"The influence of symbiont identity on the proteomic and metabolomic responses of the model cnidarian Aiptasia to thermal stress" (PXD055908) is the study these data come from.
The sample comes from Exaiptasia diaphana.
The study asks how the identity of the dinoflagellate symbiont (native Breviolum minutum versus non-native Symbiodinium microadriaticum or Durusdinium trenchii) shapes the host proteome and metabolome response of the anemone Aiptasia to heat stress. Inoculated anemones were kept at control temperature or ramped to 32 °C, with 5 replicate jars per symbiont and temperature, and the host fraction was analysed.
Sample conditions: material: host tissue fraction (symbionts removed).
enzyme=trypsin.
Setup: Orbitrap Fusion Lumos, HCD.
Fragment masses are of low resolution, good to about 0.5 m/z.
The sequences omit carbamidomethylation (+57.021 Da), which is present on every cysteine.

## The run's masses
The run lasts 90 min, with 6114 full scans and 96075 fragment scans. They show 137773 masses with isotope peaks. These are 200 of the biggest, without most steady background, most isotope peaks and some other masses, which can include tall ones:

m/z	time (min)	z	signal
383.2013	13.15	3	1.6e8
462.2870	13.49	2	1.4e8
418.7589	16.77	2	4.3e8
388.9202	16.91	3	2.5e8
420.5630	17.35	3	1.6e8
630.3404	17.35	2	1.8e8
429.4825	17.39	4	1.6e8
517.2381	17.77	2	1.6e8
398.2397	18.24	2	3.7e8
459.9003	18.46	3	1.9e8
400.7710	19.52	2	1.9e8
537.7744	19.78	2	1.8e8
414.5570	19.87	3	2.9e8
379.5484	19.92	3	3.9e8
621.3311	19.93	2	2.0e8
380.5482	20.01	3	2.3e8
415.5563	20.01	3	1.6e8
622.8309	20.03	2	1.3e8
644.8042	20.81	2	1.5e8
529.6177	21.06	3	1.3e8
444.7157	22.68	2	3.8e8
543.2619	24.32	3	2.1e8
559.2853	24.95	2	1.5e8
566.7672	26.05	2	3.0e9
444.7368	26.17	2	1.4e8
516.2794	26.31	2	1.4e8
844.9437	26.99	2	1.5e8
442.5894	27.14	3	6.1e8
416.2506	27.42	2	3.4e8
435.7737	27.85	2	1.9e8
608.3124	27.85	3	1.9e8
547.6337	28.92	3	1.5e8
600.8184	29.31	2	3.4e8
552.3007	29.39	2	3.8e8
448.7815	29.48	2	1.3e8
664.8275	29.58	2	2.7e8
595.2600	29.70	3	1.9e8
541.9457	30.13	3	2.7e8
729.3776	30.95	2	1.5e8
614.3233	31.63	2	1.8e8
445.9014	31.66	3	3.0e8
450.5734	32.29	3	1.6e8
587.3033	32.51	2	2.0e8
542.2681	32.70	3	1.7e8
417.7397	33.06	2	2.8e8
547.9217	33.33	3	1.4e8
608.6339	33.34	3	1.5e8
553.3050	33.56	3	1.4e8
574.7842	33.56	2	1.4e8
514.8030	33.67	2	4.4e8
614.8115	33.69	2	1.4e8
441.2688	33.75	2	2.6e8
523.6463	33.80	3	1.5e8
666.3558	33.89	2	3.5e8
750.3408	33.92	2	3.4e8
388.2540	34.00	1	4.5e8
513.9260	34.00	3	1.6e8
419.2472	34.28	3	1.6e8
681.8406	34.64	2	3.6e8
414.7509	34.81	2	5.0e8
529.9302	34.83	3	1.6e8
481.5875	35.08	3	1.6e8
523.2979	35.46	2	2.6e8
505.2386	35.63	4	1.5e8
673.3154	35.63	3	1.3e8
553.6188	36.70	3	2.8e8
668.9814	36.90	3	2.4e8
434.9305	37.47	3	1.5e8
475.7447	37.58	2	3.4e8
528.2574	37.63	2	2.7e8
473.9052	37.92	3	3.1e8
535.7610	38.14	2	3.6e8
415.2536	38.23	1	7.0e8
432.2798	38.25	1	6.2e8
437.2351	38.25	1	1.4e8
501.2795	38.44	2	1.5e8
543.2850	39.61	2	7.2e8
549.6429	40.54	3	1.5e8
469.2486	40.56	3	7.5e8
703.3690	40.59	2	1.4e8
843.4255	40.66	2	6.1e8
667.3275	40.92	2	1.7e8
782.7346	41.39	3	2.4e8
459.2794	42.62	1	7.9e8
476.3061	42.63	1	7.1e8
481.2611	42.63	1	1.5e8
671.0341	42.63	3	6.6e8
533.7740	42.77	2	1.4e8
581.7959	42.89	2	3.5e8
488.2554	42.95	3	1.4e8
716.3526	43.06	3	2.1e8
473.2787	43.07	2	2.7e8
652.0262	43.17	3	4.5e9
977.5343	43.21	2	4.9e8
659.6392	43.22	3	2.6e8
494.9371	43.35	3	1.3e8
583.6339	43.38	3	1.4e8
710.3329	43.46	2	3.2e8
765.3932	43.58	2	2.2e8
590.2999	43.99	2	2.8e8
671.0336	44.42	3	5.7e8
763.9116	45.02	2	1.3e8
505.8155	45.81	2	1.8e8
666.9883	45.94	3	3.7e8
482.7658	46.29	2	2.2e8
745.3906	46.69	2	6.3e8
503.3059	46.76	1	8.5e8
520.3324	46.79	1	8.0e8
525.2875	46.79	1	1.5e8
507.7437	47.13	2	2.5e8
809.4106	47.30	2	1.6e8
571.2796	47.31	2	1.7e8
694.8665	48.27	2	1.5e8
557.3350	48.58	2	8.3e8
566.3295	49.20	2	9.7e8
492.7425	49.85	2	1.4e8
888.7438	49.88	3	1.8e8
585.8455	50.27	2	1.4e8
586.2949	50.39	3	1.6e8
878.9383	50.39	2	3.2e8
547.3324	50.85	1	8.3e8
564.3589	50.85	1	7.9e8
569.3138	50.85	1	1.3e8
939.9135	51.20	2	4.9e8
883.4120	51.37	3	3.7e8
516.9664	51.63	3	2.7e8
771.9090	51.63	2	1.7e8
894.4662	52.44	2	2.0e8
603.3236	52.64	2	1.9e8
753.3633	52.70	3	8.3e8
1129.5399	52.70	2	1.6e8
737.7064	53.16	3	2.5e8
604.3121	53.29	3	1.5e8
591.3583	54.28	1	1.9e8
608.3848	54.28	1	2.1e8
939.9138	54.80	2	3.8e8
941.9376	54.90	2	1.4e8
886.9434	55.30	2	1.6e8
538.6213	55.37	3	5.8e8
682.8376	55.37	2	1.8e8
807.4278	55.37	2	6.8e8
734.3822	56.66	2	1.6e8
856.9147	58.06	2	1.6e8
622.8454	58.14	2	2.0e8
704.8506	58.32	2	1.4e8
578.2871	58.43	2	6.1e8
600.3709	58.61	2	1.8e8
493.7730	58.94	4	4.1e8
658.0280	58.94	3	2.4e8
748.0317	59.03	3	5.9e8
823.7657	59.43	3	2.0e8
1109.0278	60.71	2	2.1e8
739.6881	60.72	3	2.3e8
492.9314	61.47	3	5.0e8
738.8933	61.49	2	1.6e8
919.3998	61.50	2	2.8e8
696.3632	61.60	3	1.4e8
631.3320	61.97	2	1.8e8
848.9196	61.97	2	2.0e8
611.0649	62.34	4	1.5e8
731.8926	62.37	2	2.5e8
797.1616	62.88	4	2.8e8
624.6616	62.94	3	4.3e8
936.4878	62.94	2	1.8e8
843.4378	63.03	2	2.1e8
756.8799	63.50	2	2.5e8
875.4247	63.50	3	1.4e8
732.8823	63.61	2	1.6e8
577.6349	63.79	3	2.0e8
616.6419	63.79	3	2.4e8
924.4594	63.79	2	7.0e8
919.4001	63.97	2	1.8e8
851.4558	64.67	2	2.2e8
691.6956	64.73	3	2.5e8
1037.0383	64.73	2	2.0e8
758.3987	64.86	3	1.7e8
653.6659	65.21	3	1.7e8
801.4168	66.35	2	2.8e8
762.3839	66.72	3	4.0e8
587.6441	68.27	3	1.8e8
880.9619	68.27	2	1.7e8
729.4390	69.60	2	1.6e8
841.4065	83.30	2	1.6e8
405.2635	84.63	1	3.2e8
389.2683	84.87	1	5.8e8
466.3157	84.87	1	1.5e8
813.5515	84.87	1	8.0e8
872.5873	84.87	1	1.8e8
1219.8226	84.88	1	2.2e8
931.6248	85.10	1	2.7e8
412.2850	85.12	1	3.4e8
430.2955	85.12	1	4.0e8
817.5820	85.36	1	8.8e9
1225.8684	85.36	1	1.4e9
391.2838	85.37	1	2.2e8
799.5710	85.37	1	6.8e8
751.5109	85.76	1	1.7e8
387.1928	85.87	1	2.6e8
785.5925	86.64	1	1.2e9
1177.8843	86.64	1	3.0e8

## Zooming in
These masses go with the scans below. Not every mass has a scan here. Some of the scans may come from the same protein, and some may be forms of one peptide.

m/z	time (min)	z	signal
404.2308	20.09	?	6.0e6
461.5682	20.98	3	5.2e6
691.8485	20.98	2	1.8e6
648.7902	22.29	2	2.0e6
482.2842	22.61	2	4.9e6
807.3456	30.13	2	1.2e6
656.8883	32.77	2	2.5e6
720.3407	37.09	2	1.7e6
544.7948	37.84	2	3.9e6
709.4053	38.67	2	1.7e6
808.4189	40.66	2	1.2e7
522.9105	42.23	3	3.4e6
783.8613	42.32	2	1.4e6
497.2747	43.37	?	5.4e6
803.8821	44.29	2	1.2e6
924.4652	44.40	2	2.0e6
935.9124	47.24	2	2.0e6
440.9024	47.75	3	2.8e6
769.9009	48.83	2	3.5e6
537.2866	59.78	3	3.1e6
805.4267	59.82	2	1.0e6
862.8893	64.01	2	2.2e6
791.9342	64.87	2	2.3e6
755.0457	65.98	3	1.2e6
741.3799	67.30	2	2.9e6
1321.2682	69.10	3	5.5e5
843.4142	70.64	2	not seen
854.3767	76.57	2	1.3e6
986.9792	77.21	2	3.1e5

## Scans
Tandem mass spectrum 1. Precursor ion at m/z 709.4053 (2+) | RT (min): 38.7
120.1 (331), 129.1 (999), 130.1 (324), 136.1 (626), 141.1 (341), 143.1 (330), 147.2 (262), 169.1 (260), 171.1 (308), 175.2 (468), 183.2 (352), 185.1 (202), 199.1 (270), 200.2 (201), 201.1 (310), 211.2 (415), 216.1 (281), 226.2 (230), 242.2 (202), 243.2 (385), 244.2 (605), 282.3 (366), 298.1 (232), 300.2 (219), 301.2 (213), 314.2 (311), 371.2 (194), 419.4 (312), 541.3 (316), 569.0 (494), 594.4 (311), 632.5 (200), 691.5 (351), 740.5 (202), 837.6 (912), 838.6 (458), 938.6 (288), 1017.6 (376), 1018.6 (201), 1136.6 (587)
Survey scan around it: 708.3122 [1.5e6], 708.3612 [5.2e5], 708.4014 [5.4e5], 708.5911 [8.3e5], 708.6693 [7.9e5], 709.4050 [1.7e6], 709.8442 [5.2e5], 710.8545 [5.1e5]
Call: LPAPTTPPTANLPK
Assignment confidence: high
Ion assignments: 129.1 is y1-H2O, 147.2 is y1, 183.2 is a2, 211.2 is b2, 226.2 is y2-H2O, 244.2 is y2, 282.3 is b3, 371.2 is y7(2+), 419.4 is y8(2+), 569.0 is y11(2+), 740.5 is y7, 837.6 is y8, 838.6 is y8 isotope, 938.6 is y9, 1136.6 is y11

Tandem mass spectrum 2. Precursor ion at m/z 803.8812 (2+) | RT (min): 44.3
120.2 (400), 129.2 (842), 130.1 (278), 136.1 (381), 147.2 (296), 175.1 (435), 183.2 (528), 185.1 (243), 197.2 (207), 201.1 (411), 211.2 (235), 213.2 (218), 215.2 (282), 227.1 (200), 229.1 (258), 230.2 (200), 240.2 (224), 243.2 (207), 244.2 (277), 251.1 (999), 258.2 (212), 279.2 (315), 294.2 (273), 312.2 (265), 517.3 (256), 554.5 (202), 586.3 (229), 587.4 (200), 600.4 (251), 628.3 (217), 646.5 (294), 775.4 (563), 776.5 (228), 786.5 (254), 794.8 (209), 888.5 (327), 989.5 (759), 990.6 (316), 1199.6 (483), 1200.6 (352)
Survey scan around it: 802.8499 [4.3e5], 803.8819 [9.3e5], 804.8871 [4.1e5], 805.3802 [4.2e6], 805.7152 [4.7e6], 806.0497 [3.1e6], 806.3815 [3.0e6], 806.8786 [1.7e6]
Call: DYEPITLEEAQNGK
Assignment confidence: high
Ion assignments: 129.2 is y1-H2O, 136.1 is Y immonium, 147.2 is y1, 251.1 is a2, 279.2 is b2, 517.3 is y5, 600.4 is y11(2+) or b5-H2O, 628.3 is y6-H2O, 646.5 is y6, 775.4 is y7, 776.5 is y7 isotope, 794.8 is precursor-H2O(2+), 888.5 is y8, 989.5 is y9, 990.6 is y9 isotope, 1199.6 is y11, 1200.6 is y11 isotope

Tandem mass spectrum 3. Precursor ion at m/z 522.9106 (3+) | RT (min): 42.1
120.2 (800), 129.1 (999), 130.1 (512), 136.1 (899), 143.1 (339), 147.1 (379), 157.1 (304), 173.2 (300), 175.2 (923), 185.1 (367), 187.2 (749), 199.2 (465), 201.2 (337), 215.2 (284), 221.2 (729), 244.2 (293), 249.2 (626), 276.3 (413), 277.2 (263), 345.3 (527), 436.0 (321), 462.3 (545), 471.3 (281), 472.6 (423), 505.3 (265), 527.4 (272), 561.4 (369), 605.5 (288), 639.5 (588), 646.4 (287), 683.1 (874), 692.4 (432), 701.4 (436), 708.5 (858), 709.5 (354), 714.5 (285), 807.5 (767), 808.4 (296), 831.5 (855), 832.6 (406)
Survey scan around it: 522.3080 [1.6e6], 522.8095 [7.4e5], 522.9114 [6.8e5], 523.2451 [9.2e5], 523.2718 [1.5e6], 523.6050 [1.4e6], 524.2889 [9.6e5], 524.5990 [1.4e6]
Call: DSSGFEHVFVGETR
Assignment confidence: high
Ion assignments: 120.2 is F immonium, 157.1 is y1-H2O, 175.2 is y1, 185.1 is b2-H2O, 276.3 is y2, 462.3 is y4, 561.4 is y5, 639.5 is y11(2+), 646.4 is b12(2+), 683.1 is y12(2+), 708.5 is y6, 709.5 is y6 isotope, 807.5 is y7, 808.4 is y7 isotope

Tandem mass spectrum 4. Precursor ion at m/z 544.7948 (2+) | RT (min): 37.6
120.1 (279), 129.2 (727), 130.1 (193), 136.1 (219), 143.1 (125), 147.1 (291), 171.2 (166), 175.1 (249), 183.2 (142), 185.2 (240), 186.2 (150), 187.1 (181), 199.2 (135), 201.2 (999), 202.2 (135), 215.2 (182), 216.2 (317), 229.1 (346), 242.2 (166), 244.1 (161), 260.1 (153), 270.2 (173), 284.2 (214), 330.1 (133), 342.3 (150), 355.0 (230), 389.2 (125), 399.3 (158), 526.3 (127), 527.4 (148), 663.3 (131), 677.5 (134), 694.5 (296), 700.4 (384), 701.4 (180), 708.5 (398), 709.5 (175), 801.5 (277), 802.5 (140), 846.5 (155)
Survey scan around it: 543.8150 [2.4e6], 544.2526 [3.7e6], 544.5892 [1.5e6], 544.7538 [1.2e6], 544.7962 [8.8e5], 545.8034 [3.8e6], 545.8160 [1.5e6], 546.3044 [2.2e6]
Call: SSITPEDVLK
Assignment confidence: high
Ion assignments: 129.2 is y1-H2O, 147.1 is y1 or a2, 175.1 is b2, 242.2 is y2-H2O, 260.1 is y2 or a3, 270.2 is b3-H2O, 389.2 is b4, 700.4 is y6, 701.4 is y6 isotope, 801.5 is y7, 802.5 is y7 isotope

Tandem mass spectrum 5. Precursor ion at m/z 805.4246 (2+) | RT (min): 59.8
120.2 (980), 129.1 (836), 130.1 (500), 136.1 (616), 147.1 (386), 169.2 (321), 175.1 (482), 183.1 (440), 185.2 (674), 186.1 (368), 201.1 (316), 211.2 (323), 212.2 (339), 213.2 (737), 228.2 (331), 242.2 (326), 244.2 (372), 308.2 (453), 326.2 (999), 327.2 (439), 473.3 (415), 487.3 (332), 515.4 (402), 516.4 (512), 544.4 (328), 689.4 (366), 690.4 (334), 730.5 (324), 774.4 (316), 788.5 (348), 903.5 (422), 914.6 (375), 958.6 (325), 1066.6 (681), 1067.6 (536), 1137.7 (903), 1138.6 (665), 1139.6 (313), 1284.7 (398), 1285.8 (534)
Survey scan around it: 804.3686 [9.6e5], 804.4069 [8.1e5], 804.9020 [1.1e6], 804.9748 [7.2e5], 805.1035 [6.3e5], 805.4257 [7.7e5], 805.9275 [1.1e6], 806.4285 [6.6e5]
Call: DPLFAYVDSDVLKK
Assignment confidence: high
Ion assignments: 120.2 is F immonium, 129.1 is y1-H2O, 136.1 is Y immonium, 147.1 is y1, 185.2 is a2, 213.2 is b2, 308.2 is b3-H2O, 326.2 is b3, 473.3 is b4, 487.3 is y4, 516.4 is a5, 544.4 is b5, 689.4 is y6, 903.5 is y8, 1066.6 is y9, 1067.6 is y9 isotope, 1137.7 is y10, 1138.6 is y10 isotope, 1284.7 is y11

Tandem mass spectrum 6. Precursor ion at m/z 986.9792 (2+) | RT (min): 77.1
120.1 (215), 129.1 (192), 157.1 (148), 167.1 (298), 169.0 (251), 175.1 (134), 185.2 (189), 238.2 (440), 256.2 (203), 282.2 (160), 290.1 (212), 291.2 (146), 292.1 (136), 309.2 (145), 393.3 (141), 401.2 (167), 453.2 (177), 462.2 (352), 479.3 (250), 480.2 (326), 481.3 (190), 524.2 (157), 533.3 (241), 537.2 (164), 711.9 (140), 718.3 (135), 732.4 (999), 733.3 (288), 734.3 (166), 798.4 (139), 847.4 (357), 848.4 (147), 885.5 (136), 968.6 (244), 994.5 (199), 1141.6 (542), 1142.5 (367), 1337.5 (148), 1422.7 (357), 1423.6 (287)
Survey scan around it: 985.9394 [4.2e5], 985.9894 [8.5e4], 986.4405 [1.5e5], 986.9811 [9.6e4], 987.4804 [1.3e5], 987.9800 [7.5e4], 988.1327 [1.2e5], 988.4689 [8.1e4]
Call: [Gln->pyro-Glu]-QIAPSAPAIFFDPEETEK
Assignment confidence: fairly high
Ion assignments: 120.1 is F immonium, 129.1 is y1-H2O, 393.3 is b4, 462.2 is b5-H2O, 480.2 is b5, 533.3 is b6-H2O, 711.9 is y12(2+), 732.4 is y6, 733.3 is y6 isotope, 847.4 is y7, 848.4 is y7 isotope, 994.5 is y8, 1141.6 is y9, 1142.5 is y9 isotope, 1422.7 is y12, 1423.6 is y12 isotope

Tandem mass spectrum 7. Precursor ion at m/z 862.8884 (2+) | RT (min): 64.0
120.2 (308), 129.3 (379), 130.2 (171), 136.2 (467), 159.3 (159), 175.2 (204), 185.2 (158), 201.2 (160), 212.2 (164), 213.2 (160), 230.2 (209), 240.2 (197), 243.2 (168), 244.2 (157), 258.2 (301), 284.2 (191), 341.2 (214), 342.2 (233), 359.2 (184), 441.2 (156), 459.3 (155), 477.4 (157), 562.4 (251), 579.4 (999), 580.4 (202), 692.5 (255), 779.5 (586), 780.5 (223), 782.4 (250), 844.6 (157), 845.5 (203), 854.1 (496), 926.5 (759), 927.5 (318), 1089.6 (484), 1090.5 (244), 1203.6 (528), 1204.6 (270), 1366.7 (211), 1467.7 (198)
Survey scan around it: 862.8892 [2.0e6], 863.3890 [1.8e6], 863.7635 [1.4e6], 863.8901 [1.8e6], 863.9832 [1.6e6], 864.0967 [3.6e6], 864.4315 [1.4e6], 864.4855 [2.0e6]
Call: QETYNYFSLPFCR
Assignment confidence: high
Ion assignments: 120.2 is F immonium, 136.2 is Y immonium, 175.2 is y1, 230.2 is a2, 240.2 is b2-H2O, 258.2 is b2, 341.2 is b3-H2O, 342.2 is b3-NH3, 359.2 is b3, 562.4 is y4-NH3, 579.4 is y4, 580.4 is y4 isotope, 692.5 is y5, 779.5 is y6, 780.5 is y6 isotope, 782.4 is b6-NH3, 854.1 is precursor-H2O(2+), 926.5 is y7, 927.5 is y7 isotope, 1089.6 is y8, 1090.5 is y8 isotope, 1203.6 is y9, 1204.6 is y9 isotope, 1366.7 is y10, 1467.7 is y11

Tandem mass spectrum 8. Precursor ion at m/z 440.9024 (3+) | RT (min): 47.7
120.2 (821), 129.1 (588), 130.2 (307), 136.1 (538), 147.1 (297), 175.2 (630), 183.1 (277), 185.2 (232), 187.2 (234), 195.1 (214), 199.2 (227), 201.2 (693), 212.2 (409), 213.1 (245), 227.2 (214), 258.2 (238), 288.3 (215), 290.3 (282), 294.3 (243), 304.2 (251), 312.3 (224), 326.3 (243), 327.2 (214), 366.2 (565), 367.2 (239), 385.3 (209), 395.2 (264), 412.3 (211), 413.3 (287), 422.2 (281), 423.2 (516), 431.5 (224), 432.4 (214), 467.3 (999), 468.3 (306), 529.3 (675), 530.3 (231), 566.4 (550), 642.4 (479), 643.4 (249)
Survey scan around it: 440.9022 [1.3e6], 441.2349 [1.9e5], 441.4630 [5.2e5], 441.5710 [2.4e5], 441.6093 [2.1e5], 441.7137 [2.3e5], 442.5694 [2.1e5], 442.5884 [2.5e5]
Call: DIHYILVYER
Assignment confidence: high
Ion assignments: 136.1 is Y immonium, 175.2 is y1, 201.2 is a2, 304.2 is y2, 366.2 is b3, 467.3 is y3, 468.3 is y3 isotope, 529.3 is b4, 530.3 is b4 isotope, 566.4 is y4, 642.4 is b5, 643.4 is b5 isotope

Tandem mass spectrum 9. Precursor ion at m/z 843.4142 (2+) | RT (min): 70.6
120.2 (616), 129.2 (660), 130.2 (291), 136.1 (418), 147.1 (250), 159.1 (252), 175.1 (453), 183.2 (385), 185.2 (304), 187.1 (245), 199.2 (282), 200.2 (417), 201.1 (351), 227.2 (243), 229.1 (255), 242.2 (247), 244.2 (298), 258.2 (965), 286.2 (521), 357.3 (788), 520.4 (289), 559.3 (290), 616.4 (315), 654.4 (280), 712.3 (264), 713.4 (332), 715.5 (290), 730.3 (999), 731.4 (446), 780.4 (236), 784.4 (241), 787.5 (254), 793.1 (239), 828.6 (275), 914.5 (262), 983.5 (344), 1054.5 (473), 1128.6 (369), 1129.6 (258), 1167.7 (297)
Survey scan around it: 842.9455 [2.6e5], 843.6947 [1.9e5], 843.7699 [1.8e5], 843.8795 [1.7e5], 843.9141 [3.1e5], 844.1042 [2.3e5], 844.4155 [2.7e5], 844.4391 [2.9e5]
Call: no peptide assigned

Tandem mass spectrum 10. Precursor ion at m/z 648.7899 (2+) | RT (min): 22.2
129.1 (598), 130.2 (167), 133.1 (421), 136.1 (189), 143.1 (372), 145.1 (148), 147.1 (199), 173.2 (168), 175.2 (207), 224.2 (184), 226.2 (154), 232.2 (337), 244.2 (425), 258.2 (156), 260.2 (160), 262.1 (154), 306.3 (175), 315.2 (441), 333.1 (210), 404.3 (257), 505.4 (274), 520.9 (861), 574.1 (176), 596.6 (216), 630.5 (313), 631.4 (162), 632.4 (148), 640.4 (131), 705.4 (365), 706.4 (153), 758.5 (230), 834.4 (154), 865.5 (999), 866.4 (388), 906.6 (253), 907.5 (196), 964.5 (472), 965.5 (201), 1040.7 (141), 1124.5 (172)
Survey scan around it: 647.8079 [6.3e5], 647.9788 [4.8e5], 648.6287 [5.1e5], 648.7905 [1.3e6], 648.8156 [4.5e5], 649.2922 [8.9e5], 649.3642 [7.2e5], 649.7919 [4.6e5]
Call: ATCVCSITCPK
Assignment confidence: high
Ion assignments: 129.1 is y1-H2O, 145.1 is a2, 147.1 is y1, 173.2 is b2, 226.2 is y2-H2O, 244.2 is y2, 315.2 is b3-H2O, 333.1 is b3, 404.3 is y3, 505.4 is y4, 705.4 is y6, 706.4 is y6 isotope, 865.5 is y7, 866.4 is y7 isotope, 964.5 is y8, 965.5 is y8 isotope, 1124.5 is y9

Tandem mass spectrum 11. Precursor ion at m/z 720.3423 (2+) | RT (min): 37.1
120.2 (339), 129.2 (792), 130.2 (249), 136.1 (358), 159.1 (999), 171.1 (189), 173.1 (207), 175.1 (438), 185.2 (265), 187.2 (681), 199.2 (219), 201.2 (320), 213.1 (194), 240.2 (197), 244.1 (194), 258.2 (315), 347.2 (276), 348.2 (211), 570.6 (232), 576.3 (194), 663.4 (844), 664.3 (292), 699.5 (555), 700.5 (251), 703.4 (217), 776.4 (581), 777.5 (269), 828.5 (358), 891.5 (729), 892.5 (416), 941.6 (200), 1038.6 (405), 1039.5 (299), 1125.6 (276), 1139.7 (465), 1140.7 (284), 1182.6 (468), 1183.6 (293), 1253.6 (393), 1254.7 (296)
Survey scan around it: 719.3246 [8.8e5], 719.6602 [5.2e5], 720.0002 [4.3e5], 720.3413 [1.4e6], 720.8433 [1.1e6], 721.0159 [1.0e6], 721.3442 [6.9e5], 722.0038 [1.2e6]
Call: SVAGSFDISNDATR
Assignment confidence: high
Ion assignments: 120.2 is F immonium, 159.1 is a2, 175.1 is y1, 187.2 is b2, 240.2 is b3-H2O, 258.2 is b3, 347.2 is y3, 576.3 is y5, 663.4 is y6, 776.4 is y7, 891.5 is y8, 892.5 is y8 isotope, 1038.6 is y9, 1039.5 is y9 isotope, 1125.6 is y10, 1182.6 is y11, 1183.6 is y11 isotope, 1253.6 is y12, 1254.7 is y12 isotope

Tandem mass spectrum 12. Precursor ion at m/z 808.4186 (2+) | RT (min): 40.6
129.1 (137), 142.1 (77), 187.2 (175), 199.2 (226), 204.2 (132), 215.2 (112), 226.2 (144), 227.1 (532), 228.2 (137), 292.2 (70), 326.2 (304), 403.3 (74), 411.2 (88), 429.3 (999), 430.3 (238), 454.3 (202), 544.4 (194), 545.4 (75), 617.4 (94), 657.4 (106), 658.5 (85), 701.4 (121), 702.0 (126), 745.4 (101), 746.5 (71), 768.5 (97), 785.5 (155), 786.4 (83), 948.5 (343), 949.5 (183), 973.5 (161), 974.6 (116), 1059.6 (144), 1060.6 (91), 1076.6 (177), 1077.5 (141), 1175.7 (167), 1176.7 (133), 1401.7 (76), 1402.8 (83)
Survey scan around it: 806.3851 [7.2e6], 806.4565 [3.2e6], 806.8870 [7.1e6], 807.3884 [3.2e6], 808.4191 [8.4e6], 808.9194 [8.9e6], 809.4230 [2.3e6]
Call: LTPEVQYQIDPQGK
Assignment confidence: high
Ion assignments: 129.1 is y1-H2O, 187.2 is a2 or y2-NH3, 204.2 is y2, 215.2 is b2, 411.2 is y4-H2O, 429.3 is y4, 430.3 is y4 isotope, 544.4 is y5, 545.4 is y5 isotope, 657.4 is y6, 701.4 is y12(2+), 768.5 is y7-NH3, 785.5 is y7, 786.4 is y7 isotope, 948.5 is y8, 949.5 is y8 isotope, 1059.6 is y9-NH3, 1060.6 is y9-NH3 isotope, 1076.6 is y9, 1077.5 is y9 isotope, 1175.7 is y10, 1176.7 is y10 isotope, 1401.7 is y12, 1402.8 is y12 isotope

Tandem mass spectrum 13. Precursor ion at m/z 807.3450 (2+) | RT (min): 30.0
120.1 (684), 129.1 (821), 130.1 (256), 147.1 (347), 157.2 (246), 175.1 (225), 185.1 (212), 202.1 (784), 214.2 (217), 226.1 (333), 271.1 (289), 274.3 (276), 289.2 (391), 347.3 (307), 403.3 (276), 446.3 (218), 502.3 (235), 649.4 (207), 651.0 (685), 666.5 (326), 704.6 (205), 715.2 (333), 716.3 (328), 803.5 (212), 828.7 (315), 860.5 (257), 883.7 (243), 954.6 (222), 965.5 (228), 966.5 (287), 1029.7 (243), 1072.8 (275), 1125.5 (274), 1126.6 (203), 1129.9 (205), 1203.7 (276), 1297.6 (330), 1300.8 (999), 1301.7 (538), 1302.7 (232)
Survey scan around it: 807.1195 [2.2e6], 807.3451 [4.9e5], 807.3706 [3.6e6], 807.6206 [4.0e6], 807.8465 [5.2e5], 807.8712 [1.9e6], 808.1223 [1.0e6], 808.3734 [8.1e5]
Call: TSQGDCSNDFVEVR
Assignment confidence: high
Ion assignments: 120.1 is F immonium, 157.2 is y1-H2O, 175.1 is y1, 274.3 is y2, 289.2 is a3, 403.3 is y3, 502.3 is y4, 704.6 is y12-H2O(2+), 860.5 is y7-H2O, 965.5 is y8, 1125.5 is y9, 1126.6 is y9 isotope, 1297.6 is y11

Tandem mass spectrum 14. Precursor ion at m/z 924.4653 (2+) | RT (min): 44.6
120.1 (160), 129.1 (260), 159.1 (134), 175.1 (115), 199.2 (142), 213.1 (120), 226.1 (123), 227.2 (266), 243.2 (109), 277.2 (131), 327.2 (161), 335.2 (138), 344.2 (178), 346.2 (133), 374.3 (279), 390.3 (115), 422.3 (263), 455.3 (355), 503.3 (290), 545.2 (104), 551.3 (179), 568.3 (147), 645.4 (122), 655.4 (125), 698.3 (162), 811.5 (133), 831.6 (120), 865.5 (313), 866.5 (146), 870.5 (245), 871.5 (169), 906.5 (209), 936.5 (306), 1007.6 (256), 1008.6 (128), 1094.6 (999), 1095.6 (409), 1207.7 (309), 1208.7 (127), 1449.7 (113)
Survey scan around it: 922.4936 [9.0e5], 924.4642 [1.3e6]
Call: SVPDNQISAAGYNGLVSR
Assignment confidence: high
Ion assignments: 159.1 is a2, 175.1 is y1, 344.2 is y3-NH3, 645.4 is y6, 831.6 is y16(2+), 865.5 is y8, 866.5 is y8 isotope, 936.5 is y9, 1007.6 is y10, 1008.6 is y10 isotope, 1094.6 is y11, 1095.6 is y11 isotope, 1207.7 is y12, 1208.7 is y12 isotope, 1449.7 is y14

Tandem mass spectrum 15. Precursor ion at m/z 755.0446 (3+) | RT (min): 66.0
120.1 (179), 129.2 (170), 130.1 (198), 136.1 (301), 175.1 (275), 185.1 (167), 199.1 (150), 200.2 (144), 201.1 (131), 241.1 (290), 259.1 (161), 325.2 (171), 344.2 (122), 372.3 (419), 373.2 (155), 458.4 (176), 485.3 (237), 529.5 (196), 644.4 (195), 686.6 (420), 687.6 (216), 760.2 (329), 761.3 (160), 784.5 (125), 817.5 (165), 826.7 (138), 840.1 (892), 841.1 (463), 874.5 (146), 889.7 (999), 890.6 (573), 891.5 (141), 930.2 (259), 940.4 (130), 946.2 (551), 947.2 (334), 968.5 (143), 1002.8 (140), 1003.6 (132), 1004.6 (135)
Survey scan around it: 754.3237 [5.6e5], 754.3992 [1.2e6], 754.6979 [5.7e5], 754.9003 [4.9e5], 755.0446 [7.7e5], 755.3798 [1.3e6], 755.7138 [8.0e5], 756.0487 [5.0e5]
Call: none found

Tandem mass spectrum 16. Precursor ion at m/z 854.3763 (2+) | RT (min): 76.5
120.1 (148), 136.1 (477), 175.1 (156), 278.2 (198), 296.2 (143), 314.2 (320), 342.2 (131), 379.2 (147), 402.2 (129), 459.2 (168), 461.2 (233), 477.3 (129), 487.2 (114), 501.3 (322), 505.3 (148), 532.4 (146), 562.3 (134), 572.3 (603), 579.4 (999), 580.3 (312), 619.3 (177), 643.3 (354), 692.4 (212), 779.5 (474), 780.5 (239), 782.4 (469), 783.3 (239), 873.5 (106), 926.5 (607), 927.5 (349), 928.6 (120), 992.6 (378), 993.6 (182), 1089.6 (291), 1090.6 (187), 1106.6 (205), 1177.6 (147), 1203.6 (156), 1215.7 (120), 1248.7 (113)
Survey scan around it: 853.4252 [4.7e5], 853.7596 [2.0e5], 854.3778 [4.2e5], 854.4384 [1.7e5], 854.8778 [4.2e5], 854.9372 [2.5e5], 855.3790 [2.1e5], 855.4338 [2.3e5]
Compared with scan 7, the neutral mass is about 17.02 Da lighter. Recurring here: scan 7's y1, y4, y5, y6, y7, y8 and y9. Shifted by that mass: scan 7's b3 to 342.2.
Call: [Gln->pyro-Glu]-QETYNYFSLPFCR
Assignment confidence: high
Ion assignments: 120.1 is F immonium, 136.1 is Y immonium, 175.1 is y1, 314.2 is a3, 342.2 is b3, 477.3 is a4, 487.2 is b4-H2O, 505.3 is b4, 562.3 is y4-NH3, 579.4 is y4, 580.3 is y4 isotope, 619.3 is b5, 692.4 is y5, 779.5 is y6, 780.5 is y6 isotope, 782.4 is b6, 783.3 is b6 isotope, 926.5 is y7, 927.5 is y7 isotope, 1089.6 is y8, 1090.6 is y8 isotope, 1203.6 is y9

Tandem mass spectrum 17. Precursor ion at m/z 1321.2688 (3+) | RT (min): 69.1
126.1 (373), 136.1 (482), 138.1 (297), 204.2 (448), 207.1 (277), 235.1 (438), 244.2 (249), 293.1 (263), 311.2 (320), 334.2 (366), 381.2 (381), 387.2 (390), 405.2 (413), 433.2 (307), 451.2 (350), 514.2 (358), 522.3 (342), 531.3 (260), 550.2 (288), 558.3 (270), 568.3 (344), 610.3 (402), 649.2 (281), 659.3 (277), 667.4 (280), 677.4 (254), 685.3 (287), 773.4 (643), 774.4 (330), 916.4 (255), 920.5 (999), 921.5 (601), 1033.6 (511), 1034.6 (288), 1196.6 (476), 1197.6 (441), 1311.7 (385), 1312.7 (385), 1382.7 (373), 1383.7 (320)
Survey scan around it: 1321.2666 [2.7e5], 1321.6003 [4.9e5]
Call: AYSTYVVGAGPNFDQQETIDTASYADYIFYNDHPK as its M+1 isotope
Assignment confidence: fairly high
Ion assignments: 136.1 is Y immonium, 207.1 is a2, 235.1 is b2, 244.2 is y2, 381.2 is y3, 387.2 is y6(2+), 405.2 is b4-H2O, 558.3 is a5, 568.3 is b5-H2O, 610.3 is y5, 667.4 is b6-H2O, 685.3 is b6, 773.4 is y6, 774.4 is y6 isotope, 920.5 is y7, 921.5 is y7 isotope, 1033.6 is y8, 1034.6 is y8 isotope, 1196.6 is y9, 1197.6 is y9 isotope, 1311.7 is y10, 1312.7 is y10 isotope, 1382.7 is y11, 1383.7 is y11 isotope

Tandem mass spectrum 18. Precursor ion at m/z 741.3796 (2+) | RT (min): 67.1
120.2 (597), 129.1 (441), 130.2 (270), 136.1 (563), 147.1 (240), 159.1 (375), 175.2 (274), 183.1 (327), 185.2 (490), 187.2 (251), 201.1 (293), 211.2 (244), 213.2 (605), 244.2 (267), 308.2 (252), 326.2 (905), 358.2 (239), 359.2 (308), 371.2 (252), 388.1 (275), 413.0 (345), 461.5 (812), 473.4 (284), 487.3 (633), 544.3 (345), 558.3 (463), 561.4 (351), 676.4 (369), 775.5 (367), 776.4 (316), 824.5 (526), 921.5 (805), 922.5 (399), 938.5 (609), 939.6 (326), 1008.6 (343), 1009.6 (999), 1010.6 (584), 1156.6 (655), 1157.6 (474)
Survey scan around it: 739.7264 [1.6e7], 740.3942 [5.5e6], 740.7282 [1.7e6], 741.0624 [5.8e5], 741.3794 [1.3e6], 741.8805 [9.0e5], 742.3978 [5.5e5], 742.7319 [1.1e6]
Compared with scan 5, the neutral mass is about 128.09 Da lighter. The peaks in common include scan 5's b2, b3, b4, b5 and y1. Moved by the same mass: that scan's y4 to 359.2 (y3 here), y6 to 561.4 (y5 here), y8 to 775.5 (y7 here), y9 to 938.5 (y8 here), y10 to 1009.6 (y9 here).
Call: DPLFAYVDSDVLK
Assignment confidence: high
Ion assignments: 120.2 is F immonium, 129.1 is y1-H2O, 136.1 is Y immonium, 147.1 is y1, 185.2 is a2, 213.2 is b2, 308.2 is b3-H2O, 326.2 is b3, 359.2 is y3, 388.1 is y7(2+), 473.4 is b4, 544.3 is b5, 561.4 is y5, 676.4 is y6, 775.5 is y7, 921.5 is b8, 922.5 is b8 isotope, 938.5 is y8, 939.6 is y8 isotope, 1008.6 is b9, 1009.6 is y9, 1010.6 is y9 isotope, 1156.6 is y10, 1157.6 is y10 isotope

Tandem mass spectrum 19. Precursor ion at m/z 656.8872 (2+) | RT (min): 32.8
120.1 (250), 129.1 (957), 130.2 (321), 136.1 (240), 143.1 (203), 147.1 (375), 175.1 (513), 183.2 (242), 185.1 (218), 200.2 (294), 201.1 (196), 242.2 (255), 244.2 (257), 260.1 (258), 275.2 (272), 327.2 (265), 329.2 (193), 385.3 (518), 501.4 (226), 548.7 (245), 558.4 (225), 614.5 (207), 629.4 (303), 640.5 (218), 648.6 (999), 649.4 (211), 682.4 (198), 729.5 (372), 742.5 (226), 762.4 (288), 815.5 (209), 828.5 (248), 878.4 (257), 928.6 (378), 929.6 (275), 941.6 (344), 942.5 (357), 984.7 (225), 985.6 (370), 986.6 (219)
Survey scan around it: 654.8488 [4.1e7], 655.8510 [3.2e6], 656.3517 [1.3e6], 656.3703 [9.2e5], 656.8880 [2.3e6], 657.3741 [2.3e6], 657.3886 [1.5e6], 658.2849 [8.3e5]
Call: RIDLALQTVQR
Assignment confidence: low
Other possibilities: DRLVTAREKPK - very low
Ion assignments (best match): 129.1 is a1, 175.1 is y1, 242.2 is a2, 385.3 is b3, 682.4 is b6, 815.5 is y7, 928.6 is y8, 929.6 is y8 isotope

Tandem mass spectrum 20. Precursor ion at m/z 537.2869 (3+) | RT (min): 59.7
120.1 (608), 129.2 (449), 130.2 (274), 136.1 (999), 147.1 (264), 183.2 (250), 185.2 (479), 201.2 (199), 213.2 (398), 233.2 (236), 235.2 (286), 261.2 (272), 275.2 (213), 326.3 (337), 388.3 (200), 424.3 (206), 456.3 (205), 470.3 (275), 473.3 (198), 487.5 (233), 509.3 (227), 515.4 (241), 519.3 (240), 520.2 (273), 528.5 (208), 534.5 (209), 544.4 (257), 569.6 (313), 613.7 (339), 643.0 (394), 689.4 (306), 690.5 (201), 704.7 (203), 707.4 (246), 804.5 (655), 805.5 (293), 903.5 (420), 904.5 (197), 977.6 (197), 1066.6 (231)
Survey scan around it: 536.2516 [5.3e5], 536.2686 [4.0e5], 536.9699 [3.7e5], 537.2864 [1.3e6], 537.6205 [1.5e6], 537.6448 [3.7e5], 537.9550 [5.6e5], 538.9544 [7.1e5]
The same neutral mass as scan 5, in a different charge state and at about the same time. Recurring here: that scan's b3, b4, b5, y1, y4, y6, y8 and y9.
Call: DPLFAYVDSDVLKK
Assignment confidence: high
Ion assignments: 120.1 is F immonium, 129.2 is y1-H2O, 136.1 is Y immonium, 147.1 is y1, 185.2 is a2, 213.2 is b2, 275.2 is y2, 326.3 is b3, 388.3 is y3, 473.3 is b4, 487.5 is y4, 544.4 is b5, 569.6 is y10(2+), 643.0 is y11(2+), 689.4 is y6, 707.4 is b6, 804.5 is y7, 805.5 is y7 isotope, 903.5 is y8, 904.5 is y8 isotope, 1066.6 is y9

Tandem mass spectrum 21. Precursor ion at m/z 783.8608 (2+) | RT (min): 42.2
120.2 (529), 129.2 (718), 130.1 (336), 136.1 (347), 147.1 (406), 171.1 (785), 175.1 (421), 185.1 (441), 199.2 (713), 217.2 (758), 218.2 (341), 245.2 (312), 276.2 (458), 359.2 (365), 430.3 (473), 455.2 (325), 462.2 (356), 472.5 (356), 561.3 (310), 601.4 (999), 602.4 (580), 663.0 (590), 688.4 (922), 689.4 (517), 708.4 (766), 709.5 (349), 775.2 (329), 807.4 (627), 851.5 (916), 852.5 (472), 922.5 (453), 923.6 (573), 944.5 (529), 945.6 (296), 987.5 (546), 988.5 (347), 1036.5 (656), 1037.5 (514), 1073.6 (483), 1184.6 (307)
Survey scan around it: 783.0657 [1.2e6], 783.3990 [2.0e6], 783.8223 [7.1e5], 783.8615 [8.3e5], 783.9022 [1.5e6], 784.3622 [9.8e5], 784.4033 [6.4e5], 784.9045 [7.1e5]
The same neutral mass as scan 3, in a different charge state and at about the same time. Shared peaks include scan 3's y2, y4, y5, y6 and y7.
Call: DSSGFEHVFVGETR
Assignment confidence: high
Ion assignments: 120.2 is F immonium, 175.1 is y1 or a2, 185.1 is b2-H2O, 276.2 is y2, 462.2 is y4, 561.3 is y5, 708.4 is y6, 709.5 is y6 isotope, 775.2 is precursor-H2O(2+), 807.4 is y7, 944.5 is y8, 945.6 is y8 isotope, 1073.6 is y9

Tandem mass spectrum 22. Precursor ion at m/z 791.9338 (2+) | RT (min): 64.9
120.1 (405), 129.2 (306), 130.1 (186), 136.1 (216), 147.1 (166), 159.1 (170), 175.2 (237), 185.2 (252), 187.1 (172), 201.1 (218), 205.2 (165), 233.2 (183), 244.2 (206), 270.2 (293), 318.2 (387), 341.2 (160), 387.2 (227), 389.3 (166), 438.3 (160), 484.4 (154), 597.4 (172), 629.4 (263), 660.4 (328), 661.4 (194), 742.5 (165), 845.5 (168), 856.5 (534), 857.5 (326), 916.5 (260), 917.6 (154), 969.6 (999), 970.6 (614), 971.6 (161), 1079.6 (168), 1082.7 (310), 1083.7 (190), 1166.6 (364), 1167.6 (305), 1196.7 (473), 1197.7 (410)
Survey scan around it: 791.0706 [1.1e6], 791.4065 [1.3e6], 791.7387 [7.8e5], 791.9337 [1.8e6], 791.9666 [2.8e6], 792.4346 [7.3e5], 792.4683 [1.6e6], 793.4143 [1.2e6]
Call: FGLVSYANAPVLGFK
Assignment confidence: high
Ion assignments: 129.2 is y1-H2O, 136.1 is Y immonium, 147.1 is y1, 187.1 is b2-H2O, 205.2 is b2, 318.2 is b3, 389.3 is a4, 660.4 is y6, 845.5 is y8, 916.5 is y9, 917.6 is y9 isotope, 1079.6 is y10, 1166.6 is y11, 1167.6 is y11 isotope

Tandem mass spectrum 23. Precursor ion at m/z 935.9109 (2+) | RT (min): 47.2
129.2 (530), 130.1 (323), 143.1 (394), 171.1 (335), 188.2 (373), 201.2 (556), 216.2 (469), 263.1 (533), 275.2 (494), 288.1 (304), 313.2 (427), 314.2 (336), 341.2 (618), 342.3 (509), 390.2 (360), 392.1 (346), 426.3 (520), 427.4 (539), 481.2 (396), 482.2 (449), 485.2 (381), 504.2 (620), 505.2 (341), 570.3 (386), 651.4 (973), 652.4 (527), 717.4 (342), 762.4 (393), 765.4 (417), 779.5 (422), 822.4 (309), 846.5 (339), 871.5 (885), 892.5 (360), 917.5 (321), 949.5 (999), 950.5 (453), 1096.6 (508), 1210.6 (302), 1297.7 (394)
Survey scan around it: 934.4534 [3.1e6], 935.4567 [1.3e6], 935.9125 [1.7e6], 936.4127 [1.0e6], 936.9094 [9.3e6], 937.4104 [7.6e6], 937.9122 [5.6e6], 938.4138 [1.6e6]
Call: NTDGDASNFGLQFNDGAK
Assignment confidence: high
Ion assignments: 129.2 is y1-H2O, 188.2 is a2, 216.2 is b2, 275.2 is y3, 313.2 is b3-H2O, 390.2 is y4, 485.2 is b5-H2O, 504.2 is y5, 651.4 is y6, 652.4 is y6 isotope, 779.5 is y7, 892.5 is y8, 949.5 is y9, 950.5 is y9 isotope, 1096.6 is y10, 1210.6 is y11, 1297.7 is y12

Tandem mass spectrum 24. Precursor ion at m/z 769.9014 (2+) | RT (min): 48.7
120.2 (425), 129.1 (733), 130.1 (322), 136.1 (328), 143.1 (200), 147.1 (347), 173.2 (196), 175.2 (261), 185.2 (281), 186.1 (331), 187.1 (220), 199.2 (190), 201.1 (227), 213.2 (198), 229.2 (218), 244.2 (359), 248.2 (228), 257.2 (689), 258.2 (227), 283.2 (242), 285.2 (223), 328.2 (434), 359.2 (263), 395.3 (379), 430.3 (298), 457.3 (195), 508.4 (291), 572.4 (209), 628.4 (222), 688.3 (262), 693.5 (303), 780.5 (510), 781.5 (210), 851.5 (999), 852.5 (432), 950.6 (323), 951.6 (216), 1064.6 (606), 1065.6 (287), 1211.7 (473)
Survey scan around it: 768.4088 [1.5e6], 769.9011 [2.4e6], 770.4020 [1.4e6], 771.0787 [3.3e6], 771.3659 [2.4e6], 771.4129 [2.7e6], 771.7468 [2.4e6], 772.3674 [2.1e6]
Call: AGQAFNVASGQLFTK
Assignment confidence: high
Ion assignments: 120.2 is F immonium, 129.1 is b2, 147.1 is y1, 229.2 is a3, 248.2 is y2, 257.2 is b3, 328.2 is b4, 395.3 is y3, 457.3 is b5-H2O, 508.4 is y4, 572.4 is b6-NH3, 688.3 is b7, 693.5 is y6, 780.5 is y7, 781.5 is y7 isotope, 851.5 is y8, 852.5 is y8 isotope, 950.6 is y9, 951.6 is y9 isotope, 1064.6 is y10, 1065.6 is y10 isotope, 1211.7 is y11

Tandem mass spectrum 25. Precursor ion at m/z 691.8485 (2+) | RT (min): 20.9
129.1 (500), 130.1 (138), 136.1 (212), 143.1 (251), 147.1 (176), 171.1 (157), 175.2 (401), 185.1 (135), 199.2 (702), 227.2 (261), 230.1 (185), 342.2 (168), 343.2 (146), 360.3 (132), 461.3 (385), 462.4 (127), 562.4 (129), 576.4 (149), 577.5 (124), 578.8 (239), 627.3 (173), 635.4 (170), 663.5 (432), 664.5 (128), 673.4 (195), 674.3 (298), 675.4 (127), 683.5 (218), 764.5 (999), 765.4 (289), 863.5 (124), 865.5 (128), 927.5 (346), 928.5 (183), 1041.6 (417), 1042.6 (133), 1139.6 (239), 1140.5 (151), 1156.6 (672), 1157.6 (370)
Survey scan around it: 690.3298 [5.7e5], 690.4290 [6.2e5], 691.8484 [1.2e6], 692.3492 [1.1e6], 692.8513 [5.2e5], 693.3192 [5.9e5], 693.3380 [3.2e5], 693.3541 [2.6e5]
Call: LLDNYTSDTGKR
Assignment confidence: high
Ion assignments: 136.1 is Y immonium, 175.2 is y1, 199.2 is a2, 227.2 is b2, 342.2 is b3, 360.3 is y3, 461.3 is y4, 462.4 is y4 isotope, 576.4 is y5, 578.8 is y10(2+), 635.4 is y11(2+), 663.5 is y6, 664.5 is y6 isotope, 764.5 is y7, 765.4 is y7 isotope, 927.5 is y8, 928.5 is y8 isotope, 1041.6 is y9, 1042.6 is y9 isotope, 1139.6 is y10-NH3, 1140.5 is y10-NH3 isotope, 1156.6 is y10, 1157.6 is y10 isotope

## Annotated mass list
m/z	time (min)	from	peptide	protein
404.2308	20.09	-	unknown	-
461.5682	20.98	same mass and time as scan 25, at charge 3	LLDNYTSDTGKR	Uridylate-specific endoribonuclease (A0A913YA47)
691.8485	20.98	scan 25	LLDNYTSDTGKR	Uridylate-specific endoribonuclease (A0A913YA47)
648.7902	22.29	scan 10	ATCVCSITCPK	Uncharacterized protein (A0A913YK56)
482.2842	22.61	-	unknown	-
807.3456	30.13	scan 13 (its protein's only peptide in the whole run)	TSQGDCSNDFVEVR	CUB domain-containing protein (A0A913XJE4) (rests on one peptide)
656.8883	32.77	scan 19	RIDLALQTVQR (uncertain)	Uncharacterized protein (A0A913YK56), if the peptide is right
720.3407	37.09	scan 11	SVAGSFDISNDATR	Uncharacterized protein (A0A913YK56)
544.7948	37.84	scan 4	SSITPEDVLK	GMP phosphodiesterase delta subunit domain-containing protein (A0A913WV58)
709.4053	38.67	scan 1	LPAPTTPPTANLPK	von Willebrand factor D and EGF domain-containing protein-like (A0A913XP56)
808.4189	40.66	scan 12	LTPEVQYQIDPQGK	Uridylate-specific endoribonuclease (A0A913YA47)
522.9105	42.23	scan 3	DSSGFEHVFVGETR	Uridylate-specific endoribonuclease (A0A913YA47)
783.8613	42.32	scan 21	DSSGFEHVFVGETR	Uridylate-specific endoribonuclease (A0A913YA47)
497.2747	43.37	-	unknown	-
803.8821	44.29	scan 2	DYEPITLEEAQNGK	choline-phosphate cytidylyltransferase (A0A913XQI7)
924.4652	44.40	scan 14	SVPDNQISAAGYNGLVSR	Uncharacterized protein (A0A913YK56)
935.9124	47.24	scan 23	NTDGDASNFGLQFNDGAK	Anoctamin dimerisation domain-containing protein (A0A913YL07)
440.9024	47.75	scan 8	DIHYILVYER	Anoctamin dimerisation domain-containing protein (A0A913YL07)
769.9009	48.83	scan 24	AGQAFNVASGQLFTK	Uncharacterized protein (A0A913YK56)
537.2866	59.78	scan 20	DPLFAYVDSDVLKK	Uridylate-specific endoribonuclease (A0A913YA47)
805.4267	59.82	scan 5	DPLFAYVDSDVLKK	Uridylate-specific endoribonuclease (A0A913YA47)
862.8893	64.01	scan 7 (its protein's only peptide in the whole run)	QETYNYFSLPFCR	Transmembrane 9 superfamily member (A0A913XUJ0) (rests on one peptide)
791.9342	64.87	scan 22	FGLVSYANAPVLGFK	Uncharacterized protein (A0A913YK56)
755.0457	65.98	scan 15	unknown	-
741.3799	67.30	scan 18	DPLFAYVDSDVLK	Uridylate-specific endoribonuclease (A0A913YA47)
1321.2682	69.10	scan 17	AYSTYVVGAGPNFDQQETIDTASYADYIFYNDHPK as its M+1 isotope	Uncharacterized protein (A0A913YK56)
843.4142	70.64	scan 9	unknown	-
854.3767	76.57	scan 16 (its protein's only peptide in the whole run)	[Gln->pyro-Glu]-QETYNYFSLPFCR	Transmembrane 9 superfamily member (A0A913XUJ0) (rests on one peptide)
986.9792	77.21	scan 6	[Gln->pyro-Glu]-QIAPSAPAIFFDPEETEK	choline-phosphate cytidylyltransferase (A0A913XQI7)

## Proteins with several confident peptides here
- Scans 2 and 6: 2 peptides of choline-phosphate cytidylyltransferase (A0A913XQI7). These scans cover residues 40-57 and 61-74 of its 356 residues.
- Scans 3, 5, 12, 18, 20, 21 and 25: 5 peptides of Uridylate-specific endoribonuclease (A0A913YA47). These scans cover residues 28-41, 53-66, 75-86 and 150-163 of its 283 residues.
- Scans 8 and 23: 2 peptides of Anoctamin dimerisation domain-containing protein (A0A913YL07). These scans cover residues 24-51 of its 110 residues.
- Scans 10, 11, 14, 17, 22 and 24: 6 peptides of Uncharacterized protein (A0A913YK56). These scans cover residues 9758-9772, 9854-9888, 9990-10004, 10316-10329, 10545-10562 and 10961-10971 of its 11210 residues. Scan 19 may belong here too.